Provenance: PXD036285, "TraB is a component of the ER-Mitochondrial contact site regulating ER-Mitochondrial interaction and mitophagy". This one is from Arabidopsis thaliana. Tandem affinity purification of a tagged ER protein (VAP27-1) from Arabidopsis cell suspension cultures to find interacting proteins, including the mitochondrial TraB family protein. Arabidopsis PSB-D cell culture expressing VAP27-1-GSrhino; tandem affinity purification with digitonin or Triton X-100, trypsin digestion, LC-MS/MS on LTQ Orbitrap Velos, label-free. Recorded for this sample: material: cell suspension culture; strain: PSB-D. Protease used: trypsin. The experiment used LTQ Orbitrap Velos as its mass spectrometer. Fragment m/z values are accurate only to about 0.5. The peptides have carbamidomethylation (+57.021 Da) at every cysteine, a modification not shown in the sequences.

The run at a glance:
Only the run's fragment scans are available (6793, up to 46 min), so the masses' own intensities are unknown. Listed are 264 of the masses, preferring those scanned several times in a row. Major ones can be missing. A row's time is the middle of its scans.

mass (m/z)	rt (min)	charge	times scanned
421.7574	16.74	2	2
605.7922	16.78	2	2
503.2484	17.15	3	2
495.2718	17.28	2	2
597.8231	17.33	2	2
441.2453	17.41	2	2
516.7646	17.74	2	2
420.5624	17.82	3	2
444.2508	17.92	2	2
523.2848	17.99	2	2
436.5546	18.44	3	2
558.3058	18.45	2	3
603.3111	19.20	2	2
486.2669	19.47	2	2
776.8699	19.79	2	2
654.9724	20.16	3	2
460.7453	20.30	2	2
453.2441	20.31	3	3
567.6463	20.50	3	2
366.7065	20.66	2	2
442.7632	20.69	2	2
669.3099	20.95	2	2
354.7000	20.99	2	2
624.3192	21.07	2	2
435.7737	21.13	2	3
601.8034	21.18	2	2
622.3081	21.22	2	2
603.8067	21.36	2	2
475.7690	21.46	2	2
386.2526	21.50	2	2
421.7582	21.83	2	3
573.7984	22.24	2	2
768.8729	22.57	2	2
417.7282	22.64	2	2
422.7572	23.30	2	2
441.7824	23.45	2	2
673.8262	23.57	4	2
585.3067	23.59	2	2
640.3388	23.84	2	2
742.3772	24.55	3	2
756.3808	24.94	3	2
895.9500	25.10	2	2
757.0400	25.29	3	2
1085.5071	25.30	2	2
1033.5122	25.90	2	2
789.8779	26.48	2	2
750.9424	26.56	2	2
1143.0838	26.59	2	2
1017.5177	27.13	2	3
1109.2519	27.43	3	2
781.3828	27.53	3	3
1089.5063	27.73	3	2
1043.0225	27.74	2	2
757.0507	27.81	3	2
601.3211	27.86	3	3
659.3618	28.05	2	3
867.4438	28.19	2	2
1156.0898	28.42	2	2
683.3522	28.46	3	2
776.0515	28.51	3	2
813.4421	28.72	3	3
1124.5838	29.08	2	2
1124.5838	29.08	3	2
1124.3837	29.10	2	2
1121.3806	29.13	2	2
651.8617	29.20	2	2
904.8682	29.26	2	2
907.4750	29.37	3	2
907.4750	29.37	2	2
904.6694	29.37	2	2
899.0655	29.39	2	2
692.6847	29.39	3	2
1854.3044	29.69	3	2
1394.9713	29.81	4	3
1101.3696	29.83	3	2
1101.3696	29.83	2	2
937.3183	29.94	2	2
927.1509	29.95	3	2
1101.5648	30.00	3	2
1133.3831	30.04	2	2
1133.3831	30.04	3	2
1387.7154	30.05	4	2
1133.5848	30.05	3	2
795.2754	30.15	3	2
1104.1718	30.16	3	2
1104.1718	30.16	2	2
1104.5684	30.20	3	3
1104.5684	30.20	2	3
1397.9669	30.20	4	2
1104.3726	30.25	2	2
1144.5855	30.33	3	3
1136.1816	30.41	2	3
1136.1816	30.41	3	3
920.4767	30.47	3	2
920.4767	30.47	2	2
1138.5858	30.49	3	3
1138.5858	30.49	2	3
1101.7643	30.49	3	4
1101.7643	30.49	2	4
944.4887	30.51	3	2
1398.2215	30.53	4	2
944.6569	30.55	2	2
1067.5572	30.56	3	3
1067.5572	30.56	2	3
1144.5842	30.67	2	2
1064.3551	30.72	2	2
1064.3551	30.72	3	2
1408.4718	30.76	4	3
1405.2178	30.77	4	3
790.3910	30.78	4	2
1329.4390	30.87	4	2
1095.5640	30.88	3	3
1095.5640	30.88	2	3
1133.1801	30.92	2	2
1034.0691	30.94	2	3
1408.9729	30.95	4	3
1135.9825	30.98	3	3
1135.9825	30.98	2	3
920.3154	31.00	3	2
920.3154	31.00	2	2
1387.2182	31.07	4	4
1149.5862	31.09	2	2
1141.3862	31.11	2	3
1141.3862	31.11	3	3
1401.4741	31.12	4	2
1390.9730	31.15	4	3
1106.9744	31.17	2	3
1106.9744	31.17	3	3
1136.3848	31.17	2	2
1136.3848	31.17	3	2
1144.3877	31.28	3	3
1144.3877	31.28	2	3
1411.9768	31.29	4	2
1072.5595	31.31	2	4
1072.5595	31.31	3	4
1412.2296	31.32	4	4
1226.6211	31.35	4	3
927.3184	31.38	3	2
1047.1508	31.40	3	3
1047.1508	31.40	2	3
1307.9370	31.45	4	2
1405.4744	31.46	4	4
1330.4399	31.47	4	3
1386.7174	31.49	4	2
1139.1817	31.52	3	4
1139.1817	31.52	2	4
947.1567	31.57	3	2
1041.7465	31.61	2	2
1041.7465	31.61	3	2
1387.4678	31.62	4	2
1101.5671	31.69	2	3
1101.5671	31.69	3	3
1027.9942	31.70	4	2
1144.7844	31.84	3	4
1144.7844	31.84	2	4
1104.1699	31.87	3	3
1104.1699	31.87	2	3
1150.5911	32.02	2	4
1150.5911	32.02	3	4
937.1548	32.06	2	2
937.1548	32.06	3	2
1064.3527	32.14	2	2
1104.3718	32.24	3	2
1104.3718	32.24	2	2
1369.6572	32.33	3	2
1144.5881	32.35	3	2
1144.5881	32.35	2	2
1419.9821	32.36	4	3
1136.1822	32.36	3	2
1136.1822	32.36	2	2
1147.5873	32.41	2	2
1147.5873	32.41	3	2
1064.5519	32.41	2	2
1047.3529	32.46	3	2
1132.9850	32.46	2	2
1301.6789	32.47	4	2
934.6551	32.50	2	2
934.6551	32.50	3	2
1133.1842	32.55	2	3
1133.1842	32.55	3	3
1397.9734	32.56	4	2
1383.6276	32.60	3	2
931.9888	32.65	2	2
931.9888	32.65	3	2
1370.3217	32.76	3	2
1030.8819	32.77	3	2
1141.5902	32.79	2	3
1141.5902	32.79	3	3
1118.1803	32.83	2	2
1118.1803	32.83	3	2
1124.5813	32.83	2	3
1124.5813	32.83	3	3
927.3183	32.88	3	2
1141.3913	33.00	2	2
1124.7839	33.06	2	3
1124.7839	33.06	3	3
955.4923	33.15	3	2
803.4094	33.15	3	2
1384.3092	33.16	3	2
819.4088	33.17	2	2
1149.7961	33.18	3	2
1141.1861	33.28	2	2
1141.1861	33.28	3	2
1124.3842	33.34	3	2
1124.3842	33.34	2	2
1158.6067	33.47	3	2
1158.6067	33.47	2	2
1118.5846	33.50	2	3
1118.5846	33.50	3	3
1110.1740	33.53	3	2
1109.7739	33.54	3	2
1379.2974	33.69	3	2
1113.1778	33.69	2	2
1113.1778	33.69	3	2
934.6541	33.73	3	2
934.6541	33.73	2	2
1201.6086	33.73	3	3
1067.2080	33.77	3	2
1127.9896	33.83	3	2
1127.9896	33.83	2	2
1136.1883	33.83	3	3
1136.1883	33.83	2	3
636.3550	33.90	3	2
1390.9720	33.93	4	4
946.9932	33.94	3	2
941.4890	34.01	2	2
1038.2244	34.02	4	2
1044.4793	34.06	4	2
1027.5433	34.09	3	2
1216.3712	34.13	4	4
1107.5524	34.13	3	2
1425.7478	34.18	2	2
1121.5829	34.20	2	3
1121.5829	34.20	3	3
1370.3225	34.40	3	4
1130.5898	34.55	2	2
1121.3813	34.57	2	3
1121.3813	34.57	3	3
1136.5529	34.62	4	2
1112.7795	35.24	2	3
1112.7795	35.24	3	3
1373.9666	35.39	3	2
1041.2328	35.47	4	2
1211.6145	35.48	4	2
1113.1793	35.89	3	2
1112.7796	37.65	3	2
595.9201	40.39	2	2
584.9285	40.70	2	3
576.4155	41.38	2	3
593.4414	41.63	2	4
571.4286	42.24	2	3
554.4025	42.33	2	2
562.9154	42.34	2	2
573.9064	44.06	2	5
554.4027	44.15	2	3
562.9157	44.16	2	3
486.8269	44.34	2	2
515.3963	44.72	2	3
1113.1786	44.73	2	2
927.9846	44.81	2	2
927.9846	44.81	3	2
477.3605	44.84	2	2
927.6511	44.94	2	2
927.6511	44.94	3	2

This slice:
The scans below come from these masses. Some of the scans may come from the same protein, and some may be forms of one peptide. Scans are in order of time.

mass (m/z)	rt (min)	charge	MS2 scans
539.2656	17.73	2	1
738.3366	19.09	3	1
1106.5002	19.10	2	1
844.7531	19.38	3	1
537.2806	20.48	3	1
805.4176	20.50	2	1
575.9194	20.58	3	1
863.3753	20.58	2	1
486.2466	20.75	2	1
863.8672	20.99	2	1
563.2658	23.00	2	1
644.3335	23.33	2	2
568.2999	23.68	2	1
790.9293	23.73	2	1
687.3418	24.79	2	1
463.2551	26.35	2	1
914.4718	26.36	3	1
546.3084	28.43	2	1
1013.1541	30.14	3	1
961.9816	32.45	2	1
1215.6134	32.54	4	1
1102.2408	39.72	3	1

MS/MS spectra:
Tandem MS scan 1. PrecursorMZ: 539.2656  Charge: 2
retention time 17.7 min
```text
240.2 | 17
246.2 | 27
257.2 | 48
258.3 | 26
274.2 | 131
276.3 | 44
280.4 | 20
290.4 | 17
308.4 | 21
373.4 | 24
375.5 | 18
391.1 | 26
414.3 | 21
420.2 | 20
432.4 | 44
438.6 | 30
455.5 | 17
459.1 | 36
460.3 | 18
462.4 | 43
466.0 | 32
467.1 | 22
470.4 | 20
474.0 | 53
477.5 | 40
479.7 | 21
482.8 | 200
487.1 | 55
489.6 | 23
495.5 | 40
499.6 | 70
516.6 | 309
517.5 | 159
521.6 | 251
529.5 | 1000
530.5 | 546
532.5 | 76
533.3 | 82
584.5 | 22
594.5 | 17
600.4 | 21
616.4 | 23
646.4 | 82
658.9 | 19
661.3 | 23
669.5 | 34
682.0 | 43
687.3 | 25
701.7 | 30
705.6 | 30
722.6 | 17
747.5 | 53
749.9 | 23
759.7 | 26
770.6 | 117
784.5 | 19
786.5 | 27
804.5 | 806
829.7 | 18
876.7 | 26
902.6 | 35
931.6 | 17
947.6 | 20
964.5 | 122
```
Fragment annotation:
276.3 → y2 +EK
462.4 → y4 +AD
533.3 → y5 +A
646.4 → y6 +I
747.5 → y7 +T
804.5 → y8 +G
964.5 → y9 +C
482.8 → y9++
274.2 → b2 +IC
432.4 → b4 +GT
616.4 → b6 +IA
931.6 → b9 +ADE
786.5 → y8-H2O
947.6 → y9-NH3
414.3 → b4-H2O
669.5 → b7-H2O
784.5 → b8-H2O
246.2 → a2
Best hit: ICGTIAADEK (99%)

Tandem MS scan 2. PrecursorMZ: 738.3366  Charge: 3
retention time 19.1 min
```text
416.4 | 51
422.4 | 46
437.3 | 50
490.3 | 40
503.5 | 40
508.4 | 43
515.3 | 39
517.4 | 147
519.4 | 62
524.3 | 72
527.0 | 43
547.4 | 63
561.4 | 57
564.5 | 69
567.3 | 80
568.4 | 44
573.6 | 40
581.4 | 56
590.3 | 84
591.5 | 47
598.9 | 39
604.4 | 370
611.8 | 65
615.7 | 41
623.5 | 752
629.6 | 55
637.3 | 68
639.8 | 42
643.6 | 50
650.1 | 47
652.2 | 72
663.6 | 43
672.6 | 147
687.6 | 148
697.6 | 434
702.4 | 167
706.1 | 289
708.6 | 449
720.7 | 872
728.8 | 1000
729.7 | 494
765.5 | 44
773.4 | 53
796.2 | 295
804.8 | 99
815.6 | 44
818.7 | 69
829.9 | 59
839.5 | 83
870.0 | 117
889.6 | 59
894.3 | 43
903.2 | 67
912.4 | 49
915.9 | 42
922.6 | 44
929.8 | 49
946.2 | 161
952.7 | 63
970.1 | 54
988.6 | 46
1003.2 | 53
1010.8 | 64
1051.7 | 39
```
Fragment annotation:
416.4 → y3 +IQR
517.4 → y4 +T
604.4 → y5 +S
818.7 → y7 +TI
519.4 → b6
697.6 → b15++
804.8 → b17++ +TI
702.4 → y13-H2O++
796.2 → b17-H2O++
839.5 → b18-H2O++
Best hit: SSESGATNGDGQSSETISTIQR isolated at M+1 (80%); anything else (20%)

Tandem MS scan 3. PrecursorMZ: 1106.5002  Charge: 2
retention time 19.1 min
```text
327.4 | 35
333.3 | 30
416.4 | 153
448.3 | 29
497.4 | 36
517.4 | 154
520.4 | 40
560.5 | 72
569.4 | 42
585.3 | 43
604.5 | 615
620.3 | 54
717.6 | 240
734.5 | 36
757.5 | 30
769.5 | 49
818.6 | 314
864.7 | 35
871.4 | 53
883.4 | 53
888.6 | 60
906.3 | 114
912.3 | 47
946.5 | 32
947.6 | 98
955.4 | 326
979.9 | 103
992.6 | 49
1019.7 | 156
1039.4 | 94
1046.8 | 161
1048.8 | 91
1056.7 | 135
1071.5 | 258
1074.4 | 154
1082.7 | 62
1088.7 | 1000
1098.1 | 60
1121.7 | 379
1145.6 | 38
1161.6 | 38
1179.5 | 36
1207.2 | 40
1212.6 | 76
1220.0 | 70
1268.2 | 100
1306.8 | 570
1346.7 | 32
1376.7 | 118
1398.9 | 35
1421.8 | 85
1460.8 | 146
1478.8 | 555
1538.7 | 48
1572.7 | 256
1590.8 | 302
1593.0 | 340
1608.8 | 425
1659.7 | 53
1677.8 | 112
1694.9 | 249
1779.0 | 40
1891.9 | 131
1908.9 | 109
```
Fragment annotation:
416.4 → y3 +IQR
517.4 → y4 +T
604.5 → y5 +S
717.6 → y6 +I
818.6 → y7 +T
947.6 → y8 +E
1121.7 → y10 +SS
1306.8 → y12 +GQ
1421.8 → y13 +D
1478.8 → y14 +G
1593.0 → y15 +N
1908.9 → y19
955.4 → y19++
1019.7 → y20++ +E
448.3 → b5
620.3 → b7 +AT
734.5 → b8 +N
906.3 → b10 +GD
1608.8 → b17
1460.8 → y14-H2O
888.6 → b10-H2O
1074.4 → b12-NH3
1161.6 → b13-NH3
1376.7 → b15-H2O
1590.8 → b17-H2O
1677.8 → b18-H2O
1891.9 → b20-H2O
Best hit: SSESGATNGDGQSSETISTIQR (99%)

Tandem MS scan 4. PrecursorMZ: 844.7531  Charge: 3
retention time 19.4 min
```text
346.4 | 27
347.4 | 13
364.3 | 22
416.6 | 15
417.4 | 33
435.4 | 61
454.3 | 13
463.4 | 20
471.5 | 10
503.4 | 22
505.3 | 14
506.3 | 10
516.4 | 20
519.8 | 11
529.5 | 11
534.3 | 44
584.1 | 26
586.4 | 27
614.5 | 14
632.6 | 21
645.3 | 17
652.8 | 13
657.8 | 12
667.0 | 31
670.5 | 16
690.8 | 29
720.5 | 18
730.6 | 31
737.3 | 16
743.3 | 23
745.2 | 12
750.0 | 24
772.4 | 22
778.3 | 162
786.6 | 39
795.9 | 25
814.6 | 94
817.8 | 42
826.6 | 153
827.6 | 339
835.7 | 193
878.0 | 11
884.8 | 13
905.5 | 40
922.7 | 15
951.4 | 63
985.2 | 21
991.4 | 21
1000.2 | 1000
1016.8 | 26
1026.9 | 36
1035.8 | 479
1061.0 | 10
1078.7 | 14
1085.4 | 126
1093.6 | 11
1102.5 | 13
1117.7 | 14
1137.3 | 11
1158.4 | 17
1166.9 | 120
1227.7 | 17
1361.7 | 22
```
Fragment annotation:
503.4 → y5
905.5 → y9
586.4 → y11++ +HE
1000.2 → y19++
1035.8 → y20++ +A
1085.4 → y21++ +V
1166.9 → y22++ +Y
778.3 → y22+++
364.3 → b3 +VTY
463.4 → b4 +V
534.3 → b5 +A
1361.7 → b13
750.0 → b14++ +H
814.6 → b15++ +E
743.3 → y7-H2O
Best hit: VTYVAPPRPPSPVHEGSEEGSSPR (90%)

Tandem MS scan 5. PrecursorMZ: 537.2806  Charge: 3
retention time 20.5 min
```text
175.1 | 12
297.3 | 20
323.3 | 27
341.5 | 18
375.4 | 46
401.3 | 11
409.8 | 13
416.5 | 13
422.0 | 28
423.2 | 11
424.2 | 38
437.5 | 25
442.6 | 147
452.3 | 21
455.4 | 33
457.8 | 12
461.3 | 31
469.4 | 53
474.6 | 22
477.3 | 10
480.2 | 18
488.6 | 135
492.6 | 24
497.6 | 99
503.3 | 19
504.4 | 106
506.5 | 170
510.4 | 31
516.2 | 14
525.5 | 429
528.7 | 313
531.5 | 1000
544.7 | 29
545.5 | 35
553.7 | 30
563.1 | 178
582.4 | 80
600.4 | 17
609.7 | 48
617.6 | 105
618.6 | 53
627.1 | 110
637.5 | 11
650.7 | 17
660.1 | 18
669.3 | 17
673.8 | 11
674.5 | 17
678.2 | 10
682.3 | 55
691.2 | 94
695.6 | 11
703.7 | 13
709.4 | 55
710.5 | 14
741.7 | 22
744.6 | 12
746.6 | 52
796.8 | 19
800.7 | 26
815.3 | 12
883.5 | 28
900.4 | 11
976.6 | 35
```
Fragment annotation:
375.4 → y3 +TVR
504.4 → y4 +E
617.6 → y5 +L
746.6 → y6 +E
883.5 → y7 +H
442.6 → y7++
506.5 → y8++ +Q
563.1 → y9++ +L
627.1 → y10++ +Q
691.2 → y11++ +Q
741.7 → y12++ +T
469.4 → b4-NH3
582.4 → b5-NH3
976.6 → b8-NH3
488.6 → b8-H2O++
497.6 → b8++ or y8-H2O++
531.5 → p-H2O+++
Best hit: QTQQLQHELETVR (99%)

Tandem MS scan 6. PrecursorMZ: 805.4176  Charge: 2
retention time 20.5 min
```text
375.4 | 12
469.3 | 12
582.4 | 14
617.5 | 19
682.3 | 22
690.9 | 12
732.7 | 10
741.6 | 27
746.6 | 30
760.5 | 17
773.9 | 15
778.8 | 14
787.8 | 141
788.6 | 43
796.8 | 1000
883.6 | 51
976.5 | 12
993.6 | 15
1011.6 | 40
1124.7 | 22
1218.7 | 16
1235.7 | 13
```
Same neutral mass as scan 5, at another charge and at about the same time. The peaks in common include scan 5's y3, y5, y6, y7 and y12++.
Fragment annotation:
375.4 → y3 +TVR
617.5 → y5 +LE
746.6 → y6 +E
883.6 → y7 +H
1011.6 → y8 +Q
1124.7 → y9 +L
741.6 → y12++ +TQQ
469.3 → b4-NH3
582.4 → b5-NH3
976.5 → b8-NH3
1218.7 → b10-NH3
796.8 → p-H2O++
Best hit: QTQQLQHELETVR (99%)

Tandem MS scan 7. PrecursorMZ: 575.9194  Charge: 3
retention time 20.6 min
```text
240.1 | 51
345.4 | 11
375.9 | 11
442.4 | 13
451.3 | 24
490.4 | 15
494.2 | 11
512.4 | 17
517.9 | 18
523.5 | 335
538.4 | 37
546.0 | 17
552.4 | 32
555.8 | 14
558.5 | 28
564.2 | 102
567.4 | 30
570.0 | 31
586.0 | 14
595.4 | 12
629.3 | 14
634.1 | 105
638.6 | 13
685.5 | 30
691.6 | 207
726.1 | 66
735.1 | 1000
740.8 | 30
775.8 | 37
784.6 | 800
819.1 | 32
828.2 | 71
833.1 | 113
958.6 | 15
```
Fragment annotation:
451.3 → y3 +FER
538.4 → y4 +S
685.5 → y5 +F
958.6 → y8 +GSE
634.1 → y11++ +NGH
691.6 → y12++ +D
735.1 → y13++ +S
784.6 → y14++ +V
523.5 → y14+++
828.2 → y15++ +S
552.4 → y15+++
726.1 → y13-H2O++
819.1 → y15-H2O++
240.1 → b3-H2O
570.0 → p-H2O+++
Best hit: ASVSDNGHGSEFSFER (99%)

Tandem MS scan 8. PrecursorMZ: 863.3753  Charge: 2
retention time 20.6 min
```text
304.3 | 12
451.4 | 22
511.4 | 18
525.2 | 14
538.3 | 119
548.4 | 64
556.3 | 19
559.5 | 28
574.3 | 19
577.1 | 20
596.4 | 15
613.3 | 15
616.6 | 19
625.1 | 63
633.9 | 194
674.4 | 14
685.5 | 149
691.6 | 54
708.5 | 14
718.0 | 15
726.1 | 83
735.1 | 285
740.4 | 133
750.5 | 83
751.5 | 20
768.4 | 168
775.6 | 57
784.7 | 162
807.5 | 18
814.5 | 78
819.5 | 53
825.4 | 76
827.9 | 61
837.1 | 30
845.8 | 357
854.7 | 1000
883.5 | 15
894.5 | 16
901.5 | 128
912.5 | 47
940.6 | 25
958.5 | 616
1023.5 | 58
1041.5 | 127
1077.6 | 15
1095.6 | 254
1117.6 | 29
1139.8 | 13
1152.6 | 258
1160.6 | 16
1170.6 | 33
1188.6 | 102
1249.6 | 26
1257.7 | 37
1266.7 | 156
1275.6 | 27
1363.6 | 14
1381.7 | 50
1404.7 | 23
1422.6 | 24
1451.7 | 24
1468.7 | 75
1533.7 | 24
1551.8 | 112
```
The same neutral mass as scan 7, in a different charge state and at about the same time. Recurring here: scan 7's y4, y5, y8, y11++, y12++, y13++, y14++ and y15++.
Fragment annotation:
304.3 → y2 +ER
451.4 → y3 +F
538.3 → y4 +S
685.5 → y5 +F
814.5 → y6 +E
901.5 → y7 +S
958.5 → y8 +G
1095.6 → y9 +H
548.4 → y9++
1152.6 → y10 +G
577.1 → y10++
1266.7 → y11 +N
633.9 → y11++
1381.7 → y12 +D
691.6 → y12++
1468.7 → y13 +S
735.1 → y13++
784.7 → y14++ +V
827.9 → y15++ +S
574.3 → b6
768.4 → b8 +GH
825.4 → b9 +G
912.5 → b10 +S
1041.5 → b11 +E
1188.6 → b12 +F
1275.6 → b13 +S
1422.6 → b14 +F
1551.8 → b15 +E
940.6 → y8-H2O
1077.6 → y9-H2O
1249.6 → y11-NH3
1363.6 → y12-H2O
1451.7 → y13-NH3
726.1 → y13-H2O++
775.6 → y14-H2O++
613.3 → b7-H2O
750.5 → b8-H2O
894.5 → b10-H2O
1023.5 → b11-H2O
1170.6 → b12-H2O
1257.7 → b13-H2O
1404.7 → b14-H2O
1533.7 → b15-H2O
740.4 → a8
854.7 → p-H2O++
Best hit: ASVSDNGHGSEFSFER (99%)

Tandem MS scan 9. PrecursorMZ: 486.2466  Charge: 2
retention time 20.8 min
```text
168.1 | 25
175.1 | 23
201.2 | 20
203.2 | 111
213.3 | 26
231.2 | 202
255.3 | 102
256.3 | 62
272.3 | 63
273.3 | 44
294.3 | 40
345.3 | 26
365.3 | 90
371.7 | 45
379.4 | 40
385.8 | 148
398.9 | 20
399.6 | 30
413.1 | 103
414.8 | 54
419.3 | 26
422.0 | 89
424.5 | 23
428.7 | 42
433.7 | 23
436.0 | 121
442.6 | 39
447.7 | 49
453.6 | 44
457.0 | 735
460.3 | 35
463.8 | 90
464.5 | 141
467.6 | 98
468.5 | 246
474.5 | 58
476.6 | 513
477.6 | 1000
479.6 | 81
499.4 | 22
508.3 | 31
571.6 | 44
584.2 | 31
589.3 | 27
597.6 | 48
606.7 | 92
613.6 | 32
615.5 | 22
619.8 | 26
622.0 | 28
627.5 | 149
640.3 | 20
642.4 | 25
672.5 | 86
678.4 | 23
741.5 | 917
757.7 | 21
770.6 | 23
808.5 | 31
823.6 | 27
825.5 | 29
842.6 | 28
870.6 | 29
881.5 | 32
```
Fragment annotation:
294.3 → y2 +FK
365.3 → y3 +A
464.5 → y4 +V
627.5 → y5 +Y
741.5 → y6 +N
870.6 → y7 +E
436.0 → y7++
231.2 → b2 +TE
345.3 → b3 +N
508.3 → b4 +Y
678.4 → b6 +VA
825.5 → b7 +F
589.3 → b5-H2O
808.5 → b7-NH3
203.2 → a2
477.6 → p-H2O++
Best hit: TENYVAFK (99%)

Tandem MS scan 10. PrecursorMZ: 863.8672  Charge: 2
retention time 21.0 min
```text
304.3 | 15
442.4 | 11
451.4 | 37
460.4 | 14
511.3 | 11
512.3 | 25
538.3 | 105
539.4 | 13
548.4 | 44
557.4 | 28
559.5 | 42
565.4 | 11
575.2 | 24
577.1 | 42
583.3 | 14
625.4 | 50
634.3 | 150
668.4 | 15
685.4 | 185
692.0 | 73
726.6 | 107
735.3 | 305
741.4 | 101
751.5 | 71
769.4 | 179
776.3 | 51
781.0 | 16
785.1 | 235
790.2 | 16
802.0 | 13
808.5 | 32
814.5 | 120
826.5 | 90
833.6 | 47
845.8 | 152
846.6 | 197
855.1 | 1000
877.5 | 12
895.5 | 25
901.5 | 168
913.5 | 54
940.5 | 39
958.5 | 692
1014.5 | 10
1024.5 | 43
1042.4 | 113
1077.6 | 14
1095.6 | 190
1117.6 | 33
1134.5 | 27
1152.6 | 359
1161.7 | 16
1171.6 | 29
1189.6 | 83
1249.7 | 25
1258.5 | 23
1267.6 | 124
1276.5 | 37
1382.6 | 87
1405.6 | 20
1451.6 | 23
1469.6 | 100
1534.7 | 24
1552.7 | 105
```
Relative to scan 7, the neutral mass is about 0.98 Da heavier. The peaks in common include that scan's y3, y4, y5, y8, y11++, y12++ and y13++.
Fragment annotation:
451.4 → y3 +FER
538.3 → y4 +S
685.4 → y5 +F
814.5 → y6 +E
901.5 → y7 +S
958.5 → y8 +G
1095.6 → y9 +H
548.4 → y9++
1152.6 → y10 +G
577.1 → y10++
1267.6 → y11 +N[Deamidated]
634.3 → y11++
1382.6 → y12 +D
692.0 → y12++
1469.6 → y13 +S
735.3 → y13++
785.1 → y14++ +V
575.2 → b6
769.4 → b8 +GH
826.5 → b9 +G
913.5 → b10 +S
1042.4 → b11 +E
1189.6 → b12 +F
1276.5 → b13 +S
1552.7 → b15 +FE
940.5 → y8-H2O
1077.6 → y9-H2O
1134.5 → y10-H2O
1249.7 → y11-H2O
625.4 → y11-H2O++
1451.6 → y13-H2O
726.6 → y13-H2O++
557.4 → b6-H2O
751.5 → b8-H2O
808.5 → b9-H2O
895.5 → b10-H2O
1024.5 → b11-H2O
1171.6 → b12-H2O
1258.5 → b13-H2O
1405.6 → b14-H2O
1534.7 → b15-H2O
741.4 → a8
855.1 → p-H2O++
539.4 → y4 M+1
Best hit: ASVSDN[Deamidated]GHGSEFSFER (99%)

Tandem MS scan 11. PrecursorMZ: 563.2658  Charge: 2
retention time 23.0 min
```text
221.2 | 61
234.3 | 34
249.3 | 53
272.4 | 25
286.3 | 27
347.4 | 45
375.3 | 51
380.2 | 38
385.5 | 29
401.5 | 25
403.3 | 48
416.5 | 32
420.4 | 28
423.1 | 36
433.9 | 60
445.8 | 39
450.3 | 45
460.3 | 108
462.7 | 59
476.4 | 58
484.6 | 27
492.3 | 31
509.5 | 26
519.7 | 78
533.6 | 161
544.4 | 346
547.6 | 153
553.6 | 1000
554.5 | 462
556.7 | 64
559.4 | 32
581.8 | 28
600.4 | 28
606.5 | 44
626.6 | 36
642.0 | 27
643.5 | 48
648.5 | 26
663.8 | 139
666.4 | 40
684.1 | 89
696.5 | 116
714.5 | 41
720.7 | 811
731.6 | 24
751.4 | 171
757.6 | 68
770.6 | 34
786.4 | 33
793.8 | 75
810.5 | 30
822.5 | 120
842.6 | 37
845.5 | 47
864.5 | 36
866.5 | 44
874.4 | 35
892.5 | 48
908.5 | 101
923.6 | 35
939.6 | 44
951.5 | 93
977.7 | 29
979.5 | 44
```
Fragment annotation:
234.3 → y2 +SK
347.4 → y3 +I
751.4 → y6 +WSM
822.5 → y7 +A
951.5 → y8 +E
375.3 → b4
648.5 → b6 +WS
892.5 → b8 +MI
979.5 → b9 +S
460.3 → y4-H2O
286.3 → b3-H2O
874.4 → b8-H2O
Best hit: SSEAWSMISK (99%)

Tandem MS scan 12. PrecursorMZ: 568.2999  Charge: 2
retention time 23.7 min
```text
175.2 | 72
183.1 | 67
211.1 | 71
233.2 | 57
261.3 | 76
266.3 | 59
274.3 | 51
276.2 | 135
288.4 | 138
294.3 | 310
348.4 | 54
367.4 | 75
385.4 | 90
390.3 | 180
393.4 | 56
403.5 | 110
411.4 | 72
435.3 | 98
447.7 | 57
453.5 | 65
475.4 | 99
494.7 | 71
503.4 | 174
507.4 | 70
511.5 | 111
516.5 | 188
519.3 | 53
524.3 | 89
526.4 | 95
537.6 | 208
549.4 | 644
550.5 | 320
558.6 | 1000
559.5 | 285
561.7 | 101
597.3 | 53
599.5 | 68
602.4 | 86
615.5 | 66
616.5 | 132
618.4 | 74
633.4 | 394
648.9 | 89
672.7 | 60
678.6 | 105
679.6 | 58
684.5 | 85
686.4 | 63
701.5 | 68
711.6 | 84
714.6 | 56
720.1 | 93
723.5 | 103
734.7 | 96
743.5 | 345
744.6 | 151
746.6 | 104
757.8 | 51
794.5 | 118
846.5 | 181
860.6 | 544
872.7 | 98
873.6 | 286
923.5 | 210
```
Fragment annotation:
175.2 → y1 +R
435.3 → y3 +EM
633.4 → y5 +VV
746.6 → y6 +I
860.6 → y7 +N
276.2 → b2 +FQ
390.3 → b3 +N
503.4 → b4 +I
602.4 → b5 +V
701.5 → b6 +V
615.5 → y5-H2O
684.5 → b6-NH3
475.4 → a4
Best hit: FQNIVVEMR (99%)

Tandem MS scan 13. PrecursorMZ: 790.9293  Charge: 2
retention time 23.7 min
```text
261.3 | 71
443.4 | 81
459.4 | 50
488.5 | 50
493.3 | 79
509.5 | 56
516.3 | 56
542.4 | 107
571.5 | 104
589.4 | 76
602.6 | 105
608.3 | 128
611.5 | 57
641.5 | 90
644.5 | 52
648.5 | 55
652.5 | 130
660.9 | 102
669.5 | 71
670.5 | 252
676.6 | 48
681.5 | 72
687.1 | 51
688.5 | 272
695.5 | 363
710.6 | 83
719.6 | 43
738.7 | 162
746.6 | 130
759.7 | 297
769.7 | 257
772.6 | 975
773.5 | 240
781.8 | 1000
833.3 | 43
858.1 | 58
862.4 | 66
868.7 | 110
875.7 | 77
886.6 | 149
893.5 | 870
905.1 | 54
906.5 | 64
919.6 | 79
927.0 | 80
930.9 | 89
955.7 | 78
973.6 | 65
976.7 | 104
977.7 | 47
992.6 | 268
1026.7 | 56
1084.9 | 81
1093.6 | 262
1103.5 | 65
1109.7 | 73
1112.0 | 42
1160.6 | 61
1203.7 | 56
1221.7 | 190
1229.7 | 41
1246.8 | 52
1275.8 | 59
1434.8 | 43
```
Fragment annotation:
493.3 → y5
608.3 → y6 +D
695.5 → y7 +S
893.5 → y9 +VV
992.6 → y10 +V
1093.6 → y11 +T
1221.7 → y12 +Q
611.5 → y12++
660.9 → y13++ +V
261.3 → b2 +FL
589.4 → b5 +VQT
688.5 → b6 +V
886.6 → b8 +VV
973.6 → b9 +S
1246.8 → b12 +DGT
1434.8 → b14 +TS
1203.7 → y12-H2O
571.5 → b5-H2O
670.5 → b6-H2O
868.7 → b8-H2O
955.7 → b9-H2O
1229.7 → b12-NH3
781.8 → p-H2O++
Best hit: FLVQTVVVSDGTTSK (99%)

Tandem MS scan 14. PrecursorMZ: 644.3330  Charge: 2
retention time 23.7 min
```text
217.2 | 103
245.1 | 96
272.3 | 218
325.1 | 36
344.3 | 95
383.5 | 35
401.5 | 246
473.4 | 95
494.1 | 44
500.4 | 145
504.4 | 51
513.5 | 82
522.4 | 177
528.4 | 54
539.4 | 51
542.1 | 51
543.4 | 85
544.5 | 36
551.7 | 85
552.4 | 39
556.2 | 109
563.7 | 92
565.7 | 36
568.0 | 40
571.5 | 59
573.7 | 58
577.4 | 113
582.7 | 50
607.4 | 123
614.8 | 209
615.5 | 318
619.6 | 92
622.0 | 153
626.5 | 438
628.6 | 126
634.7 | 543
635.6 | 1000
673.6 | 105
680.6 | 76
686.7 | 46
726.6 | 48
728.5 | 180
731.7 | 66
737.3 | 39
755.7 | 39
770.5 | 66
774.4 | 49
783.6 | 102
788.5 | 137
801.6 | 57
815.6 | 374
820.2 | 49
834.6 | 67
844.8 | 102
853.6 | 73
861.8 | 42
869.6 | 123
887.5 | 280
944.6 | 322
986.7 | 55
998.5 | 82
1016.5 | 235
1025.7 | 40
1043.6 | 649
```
Fragment annotation:
272.3 → y2 +PR
401.5 → y3 +E
500.4 → y4 +V
615.5 → y5 +D
728.5 → y6 +L
815.6 → y7 +S
944.6 → y8 +E
1043.6 → y9 +V
522.4 → y9++
245.1 → b2 +MI
344.3 → b3 +V
473.4 → b4 +E
673.6 → b6 +SL
788.5 → b7 +D
887.5 → b8 +V
1016.5 → b9 +E
1025.7 → y9-H2O
770.5 → b7-H2O
869.6 → b8-H2O
998.5 → b9-H2O
217.2 → a2
635.6 → p-H2O++
Best hit: MIVESLDVEPR (99%)

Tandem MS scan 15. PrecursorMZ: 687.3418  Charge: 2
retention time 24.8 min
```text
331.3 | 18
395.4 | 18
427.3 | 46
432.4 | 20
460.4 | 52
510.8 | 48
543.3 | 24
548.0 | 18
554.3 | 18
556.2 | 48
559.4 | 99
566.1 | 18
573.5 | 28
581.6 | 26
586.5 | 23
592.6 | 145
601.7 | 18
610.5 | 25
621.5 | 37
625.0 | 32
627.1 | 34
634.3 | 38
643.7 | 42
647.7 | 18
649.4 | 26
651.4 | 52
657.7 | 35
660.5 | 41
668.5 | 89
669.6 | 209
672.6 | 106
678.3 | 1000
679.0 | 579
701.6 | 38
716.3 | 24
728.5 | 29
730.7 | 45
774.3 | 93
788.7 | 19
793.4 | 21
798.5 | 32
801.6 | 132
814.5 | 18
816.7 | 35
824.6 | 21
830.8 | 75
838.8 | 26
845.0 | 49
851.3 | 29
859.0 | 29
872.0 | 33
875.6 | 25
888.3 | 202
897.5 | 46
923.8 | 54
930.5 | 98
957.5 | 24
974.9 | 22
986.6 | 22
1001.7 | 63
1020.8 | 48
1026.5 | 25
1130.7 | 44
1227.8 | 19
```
Fragment annotation:
331.3 → y3 +LAK
460.4 → y4 +E
559.4 → y5 +V
672.6 → y6 +I
801.6 → y7 +E
930.5 → y8 +E
1001.7 → y9 +A
1130.7 → y10 +E
427.3 → b4-NH3
556.2 → b5-NH3
798.5 → b7-NH3
897.5 → b8-NH3
1026.5 → b9-NH3
678.3 → p-H2O++
Best hit: QDEAEEIVELAK (99%)

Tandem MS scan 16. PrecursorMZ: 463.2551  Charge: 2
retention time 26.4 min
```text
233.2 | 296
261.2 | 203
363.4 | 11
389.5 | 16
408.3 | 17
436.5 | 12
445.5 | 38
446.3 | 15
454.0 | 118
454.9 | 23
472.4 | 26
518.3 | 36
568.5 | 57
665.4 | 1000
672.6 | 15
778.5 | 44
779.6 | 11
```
Fragment annotation:
518.3 → y4
665.4 → y5 +F
778.5 → y6 +L
261.2 → b2 +FL
408.3 → b3 +F
233.2 → a2
454.0 → p-H2O++
779.6 → y6 M+1
Best hit: FLFELEK (99%)

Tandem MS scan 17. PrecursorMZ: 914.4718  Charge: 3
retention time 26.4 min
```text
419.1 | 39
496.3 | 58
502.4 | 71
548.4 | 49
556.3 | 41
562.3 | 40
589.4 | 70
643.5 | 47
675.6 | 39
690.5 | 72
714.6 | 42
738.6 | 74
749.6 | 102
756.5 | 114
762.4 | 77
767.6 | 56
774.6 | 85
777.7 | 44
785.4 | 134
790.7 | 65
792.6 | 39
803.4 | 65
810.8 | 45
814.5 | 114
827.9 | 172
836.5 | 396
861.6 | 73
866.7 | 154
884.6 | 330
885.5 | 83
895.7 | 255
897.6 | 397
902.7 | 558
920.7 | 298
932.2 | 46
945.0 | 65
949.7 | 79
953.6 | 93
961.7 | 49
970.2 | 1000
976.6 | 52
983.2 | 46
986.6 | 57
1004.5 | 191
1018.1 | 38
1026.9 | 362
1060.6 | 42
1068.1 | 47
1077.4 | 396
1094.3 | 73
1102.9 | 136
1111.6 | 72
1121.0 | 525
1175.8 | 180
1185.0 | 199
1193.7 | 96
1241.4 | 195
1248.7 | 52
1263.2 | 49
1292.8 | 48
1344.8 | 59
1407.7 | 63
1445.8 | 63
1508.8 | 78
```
Fragment annotation:
496.3 → y4
836.5 → y7 +PQD
949.7 → y8 +L
1193.7 → y10 +DE
1292.8 → y11 +V
1407.7 → y12 +D
1508.8 → y13 +T
920.7 → y16++ +PPH
970.2 → y17++ +V
1026.9 → y18++ +I
1077.4 → y19++ +T
1121.0 → y20++ +S
1185.0 → y21++ +Q
1241.4 → y22++ +L
827.9 → y22+++
502.4 → b4
589.4 → b5 +S
690.5 → b6 +T
803.4 → b7 +I
902.7 → b8 +V
953.6 → b17++
1060.6 → y9-H2O
814.5 → y14-H2O++
785.4 → b7-H2O
884.6 → b8-H2O
1175.8 → y21-H2O++ or y10-H2O
885.5 → b8-H2O M+1
Best hit: FLLQSTIVPPHTDVDELPQDTFTK (99%)

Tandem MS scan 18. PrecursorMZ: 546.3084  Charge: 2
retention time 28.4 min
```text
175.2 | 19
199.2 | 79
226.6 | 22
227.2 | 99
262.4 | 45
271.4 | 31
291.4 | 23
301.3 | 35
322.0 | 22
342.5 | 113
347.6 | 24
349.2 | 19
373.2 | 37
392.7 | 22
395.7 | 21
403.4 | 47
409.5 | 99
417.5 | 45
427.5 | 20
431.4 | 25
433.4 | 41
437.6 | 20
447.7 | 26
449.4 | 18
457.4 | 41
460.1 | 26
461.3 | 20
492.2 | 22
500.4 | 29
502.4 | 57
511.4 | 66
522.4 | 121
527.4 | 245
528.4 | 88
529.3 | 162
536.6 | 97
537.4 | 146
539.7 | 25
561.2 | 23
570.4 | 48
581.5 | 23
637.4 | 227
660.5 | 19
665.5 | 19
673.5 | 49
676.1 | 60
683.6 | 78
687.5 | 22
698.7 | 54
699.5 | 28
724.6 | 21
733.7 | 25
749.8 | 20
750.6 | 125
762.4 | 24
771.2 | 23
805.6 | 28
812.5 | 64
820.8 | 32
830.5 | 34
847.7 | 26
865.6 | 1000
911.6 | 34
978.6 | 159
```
Fragment annotation:
175.2 → y1 +R
409.5 → y3 +FS
522.4 → y4 +L
637.4 → y5 +D
750.6 → y6 +L
865.6 → y7 +D
978.6 → y8 +L
227.2 → b2 +IL
342.5 → b3 +D
570.4 → b5 +LD
683.6 → b6 +L
830.5 → b7 +F
665.5 → b6-H2O
812.5 → b7-H2O
199.2 → a2
537.4 → p-H2O++
Best hit: ILDLDLFSR (99%)

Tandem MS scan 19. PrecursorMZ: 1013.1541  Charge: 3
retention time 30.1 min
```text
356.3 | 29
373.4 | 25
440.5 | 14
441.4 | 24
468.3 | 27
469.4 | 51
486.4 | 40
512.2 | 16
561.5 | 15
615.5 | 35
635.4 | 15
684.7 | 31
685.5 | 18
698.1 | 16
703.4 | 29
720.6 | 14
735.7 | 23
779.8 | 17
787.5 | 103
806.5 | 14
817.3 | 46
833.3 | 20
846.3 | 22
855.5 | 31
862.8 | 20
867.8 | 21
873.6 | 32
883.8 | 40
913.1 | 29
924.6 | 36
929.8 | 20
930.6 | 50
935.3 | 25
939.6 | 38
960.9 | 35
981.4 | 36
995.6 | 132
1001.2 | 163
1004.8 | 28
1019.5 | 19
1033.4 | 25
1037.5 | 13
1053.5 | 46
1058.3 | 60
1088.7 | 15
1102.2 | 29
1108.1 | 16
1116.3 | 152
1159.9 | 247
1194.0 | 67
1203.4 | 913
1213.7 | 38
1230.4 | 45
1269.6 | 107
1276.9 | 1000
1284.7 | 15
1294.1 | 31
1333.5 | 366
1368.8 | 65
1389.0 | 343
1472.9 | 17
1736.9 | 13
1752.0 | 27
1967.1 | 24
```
Fragment annotation:
787.5 → y6
924.6 → y7 +H
1053.5 → y8 +E
1269.6 → y10 +TD
1368.8 → y11 +V
817.3 → y13++ +TY
873.6 → y14++ +L
1116.3 → y18++
1159.9 → y19++ +S
1203.4 → y20++ +S
1276.9 → y21++ +F
1333.5 → y22++ +L
373.4 → b3 +QML
486.4 → b4 +L
720.6 → b6 +FS
356.3 → b3-NH3
468.3 → b4-H2O
469.4 → b4-NH3
615.5 → b5-H2O
1033.4 → b9-NH3
1752.0 → b15-NH3
1967.1 → b17-H2O
1230.4 → b21-H2O++
Best hit: QMLLFSSDQELLTYVTDEHPEWEVK (99%)

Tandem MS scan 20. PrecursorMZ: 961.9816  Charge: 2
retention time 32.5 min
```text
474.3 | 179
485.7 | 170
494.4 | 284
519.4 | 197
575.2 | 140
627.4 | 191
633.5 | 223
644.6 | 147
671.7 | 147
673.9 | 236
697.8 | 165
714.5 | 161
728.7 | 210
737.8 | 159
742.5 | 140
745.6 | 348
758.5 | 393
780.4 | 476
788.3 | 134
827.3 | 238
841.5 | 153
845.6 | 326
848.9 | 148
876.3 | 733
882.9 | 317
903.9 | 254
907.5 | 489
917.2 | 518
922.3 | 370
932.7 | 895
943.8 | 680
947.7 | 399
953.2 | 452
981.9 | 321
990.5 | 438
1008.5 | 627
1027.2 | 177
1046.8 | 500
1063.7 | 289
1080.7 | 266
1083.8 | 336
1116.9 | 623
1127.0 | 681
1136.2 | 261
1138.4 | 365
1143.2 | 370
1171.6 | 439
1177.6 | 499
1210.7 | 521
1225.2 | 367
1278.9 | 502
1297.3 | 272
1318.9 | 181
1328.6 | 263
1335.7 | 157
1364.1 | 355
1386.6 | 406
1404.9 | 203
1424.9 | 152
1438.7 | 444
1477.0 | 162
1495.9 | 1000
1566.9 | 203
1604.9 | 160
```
Fragment annotation:
519.4 → y5
745.6 → y7 +LL
1046.8 → y10 +ITS
1177.6 → y11 +M
1278.9 → y12 +T
1438.7 → y13 +C
1495.9 → y14 +G
1566.9 → y15 +A
876.3 → y17++ +PS
990.5 → b10
1404.9 → b14
1604.9 → b16 +SL
627.4 → b7-H2O
953.2 → p-H2O++
Best hit: DGPSAGCTMITSLLSLATK (99%)

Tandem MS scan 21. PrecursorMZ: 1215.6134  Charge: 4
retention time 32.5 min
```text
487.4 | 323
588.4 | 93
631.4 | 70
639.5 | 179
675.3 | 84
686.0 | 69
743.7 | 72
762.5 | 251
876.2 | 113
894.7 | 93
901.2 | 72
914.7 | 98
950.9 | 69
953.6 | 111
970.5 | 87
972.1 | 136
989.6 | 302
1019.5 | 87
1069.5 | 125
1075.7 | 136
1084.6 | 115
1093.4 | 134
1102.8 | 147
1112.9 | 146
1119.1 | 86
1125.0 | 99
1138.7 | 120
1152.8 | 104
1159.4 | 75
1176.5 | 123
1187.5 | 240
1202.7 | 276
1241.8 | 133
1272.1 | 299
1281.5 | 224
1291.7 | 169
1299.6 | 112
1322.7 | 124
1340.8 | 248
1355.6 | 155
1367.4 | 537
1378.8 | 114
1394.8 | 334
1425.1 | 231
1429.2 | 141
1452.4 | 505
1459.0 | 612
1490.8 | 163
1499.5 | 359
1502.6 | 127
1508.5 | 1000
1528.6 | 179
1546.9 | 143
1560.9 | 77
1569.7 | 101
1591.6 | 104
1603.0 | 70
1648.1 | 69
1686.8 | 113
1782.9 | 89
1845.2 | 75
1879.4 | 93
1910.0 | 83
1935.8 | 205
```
Fragment annotation: -
Best hit: unidentified

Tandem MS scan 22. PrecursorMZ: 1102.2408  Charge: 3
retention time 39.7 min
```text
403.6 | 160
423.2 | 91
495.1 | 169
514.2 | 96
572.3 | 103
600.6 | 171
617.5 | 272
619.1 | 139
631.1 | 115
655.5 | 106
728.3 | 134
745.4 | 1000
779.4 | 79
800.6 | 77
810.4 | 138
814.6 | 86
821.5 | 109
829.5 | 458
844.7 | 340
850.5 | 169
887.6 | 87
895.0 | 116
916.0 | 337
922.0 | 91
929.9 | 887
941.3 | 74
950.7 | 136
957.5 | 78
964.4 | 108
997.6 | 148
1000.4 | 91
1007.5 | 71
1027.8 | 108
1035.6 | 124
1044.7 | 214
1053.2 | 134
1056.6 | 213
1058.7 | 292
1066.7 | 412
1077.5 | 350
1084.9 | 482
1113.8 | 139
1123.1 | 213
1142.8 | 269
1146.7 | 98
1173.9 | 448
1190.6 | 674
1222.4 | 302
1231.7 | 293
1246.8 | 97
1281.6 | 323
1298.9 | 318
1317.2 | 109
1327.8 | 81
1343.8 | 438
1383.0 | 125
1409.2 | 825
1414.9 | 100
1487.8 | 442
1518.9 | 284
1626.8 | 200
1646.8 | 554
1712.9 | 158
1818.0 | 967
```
Fragment annotation:
617.5 → y5
745.4 → y6 +Q
844.7 → y7 +V
957.5 → y8 +L
1044.7 → y9 +S
1173.9 → y10 +E
1343.8 → y12 +GI
1487.8 → y14 +GS
829.5 → y16++ +GL
929.9 → y18++ +AE
964.4 → b8
1077.5 → b9 +L
1190.6 → b10 +L
1518.9 → b14
1818.0 → b17 +EGL
1066.7 → b21++
1222.4 → b24-H2O++
Best hit: EFIVCSLDLLSGLAEGLGSGIESLVQQSNLR (99%)

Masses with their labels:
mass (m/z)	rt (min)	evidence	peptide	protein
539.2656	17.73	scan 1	ICGTIAADEK	S-ACP-DES6 (or a close relative)
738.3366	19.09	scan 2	SSESGATNGDGQSSETISTIQR isolated at M+1 (uncertain)	PVA21, if the peptide is right
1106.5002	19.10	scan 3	SSESGATNGDGQSSETISTIQR	PVA21
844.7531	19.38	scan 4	VTYVAPPRPPSPVHEGSEEGSSPR	PVA11
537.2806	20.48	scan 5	QTQQLQHELETVR	PVA21
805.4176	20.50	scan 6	QTQQLQHELETVR	PVA21
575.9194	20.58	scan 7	ASVSDNGHGSEFSFER	PVA11
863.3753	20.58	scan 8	ASVSDNGHGSEFSFER	PVA11
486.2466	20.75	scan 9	TENYVAFK	PVA21 (or a close relative)
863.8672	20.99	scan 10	ASVSDN[Deamidated]GHGSEFSFER	PVA11
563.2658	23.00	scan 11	SSEAWSMISK	PVA13
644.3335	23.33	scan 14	MIVESLDVEPR	Pentatricopeptide repeat-containing protein At3g02490, mitochondrial (A0A5S9Y4W8)
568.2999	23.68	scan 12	FQNIVVEMR	Pentatricopeptide repeat-containing protein At3g02490, mitochondrial (A0A5S9Y4W8)
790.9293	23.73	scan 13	FLVQTVVVSDGTTSK	PVA13
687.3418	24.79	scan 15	QDEAEEIVELAK	At3g13160
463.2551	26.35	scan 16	FLFELEK	PVA21
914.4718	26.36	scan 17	FLLQSTIVPPHTDVDELPQDTFTK	PVA21
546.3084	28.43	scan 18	ILDLDLFSR	Pentatricopeptide repeat-containing protein At3g02490, mitochondrial (A0A5S9Y4W8)
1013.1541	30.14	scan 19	QMLLFSSDQELLTYVTDEHPEWEVK	RPN12A
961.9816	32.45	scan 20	DGPSAGCTMITSLLSLATK	LON1
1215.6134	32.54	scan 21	unassigned	-
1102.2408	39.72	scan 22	EFIVCSLDLLSGLAEGLGSGIESLVQQSNLR	TRN1

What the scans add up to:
- Scans 3, 5, 6, 9, 16 and 17: 5 peptides of Vesicle-associated protein 2-1 (PVA21, Q9LVU1). These scans cover residues 19-25, 37-44, 90-113, 137-158 and 169-181 of its 220 residues. 1 of the peptides could also come from a close relative. Scan 2 may belong here too.
- Scans 4, 7, 8 and 10: 2 peptides of Vesicle-associated protein 1-1 (PVA11, Q8VZ95). These scans cover residues 139-178 of its 256 residues.
- Scans 11 and 13: 2 peptides of Vesicle-associated protein 1-3 (PVA13, Q84WW5). These scans cover residues 88-102 and 174-183 of its 239 residues.
- Scans 12, 14 and 18: 3 peptides of Pentatricopeptide repeat-containing protein At3g02490, mitochondrial (C24_LOCUS22266, A0A5S9Y4W8). These scans cover residues 258-268, 306-314 and 374-382 of its 667 residues.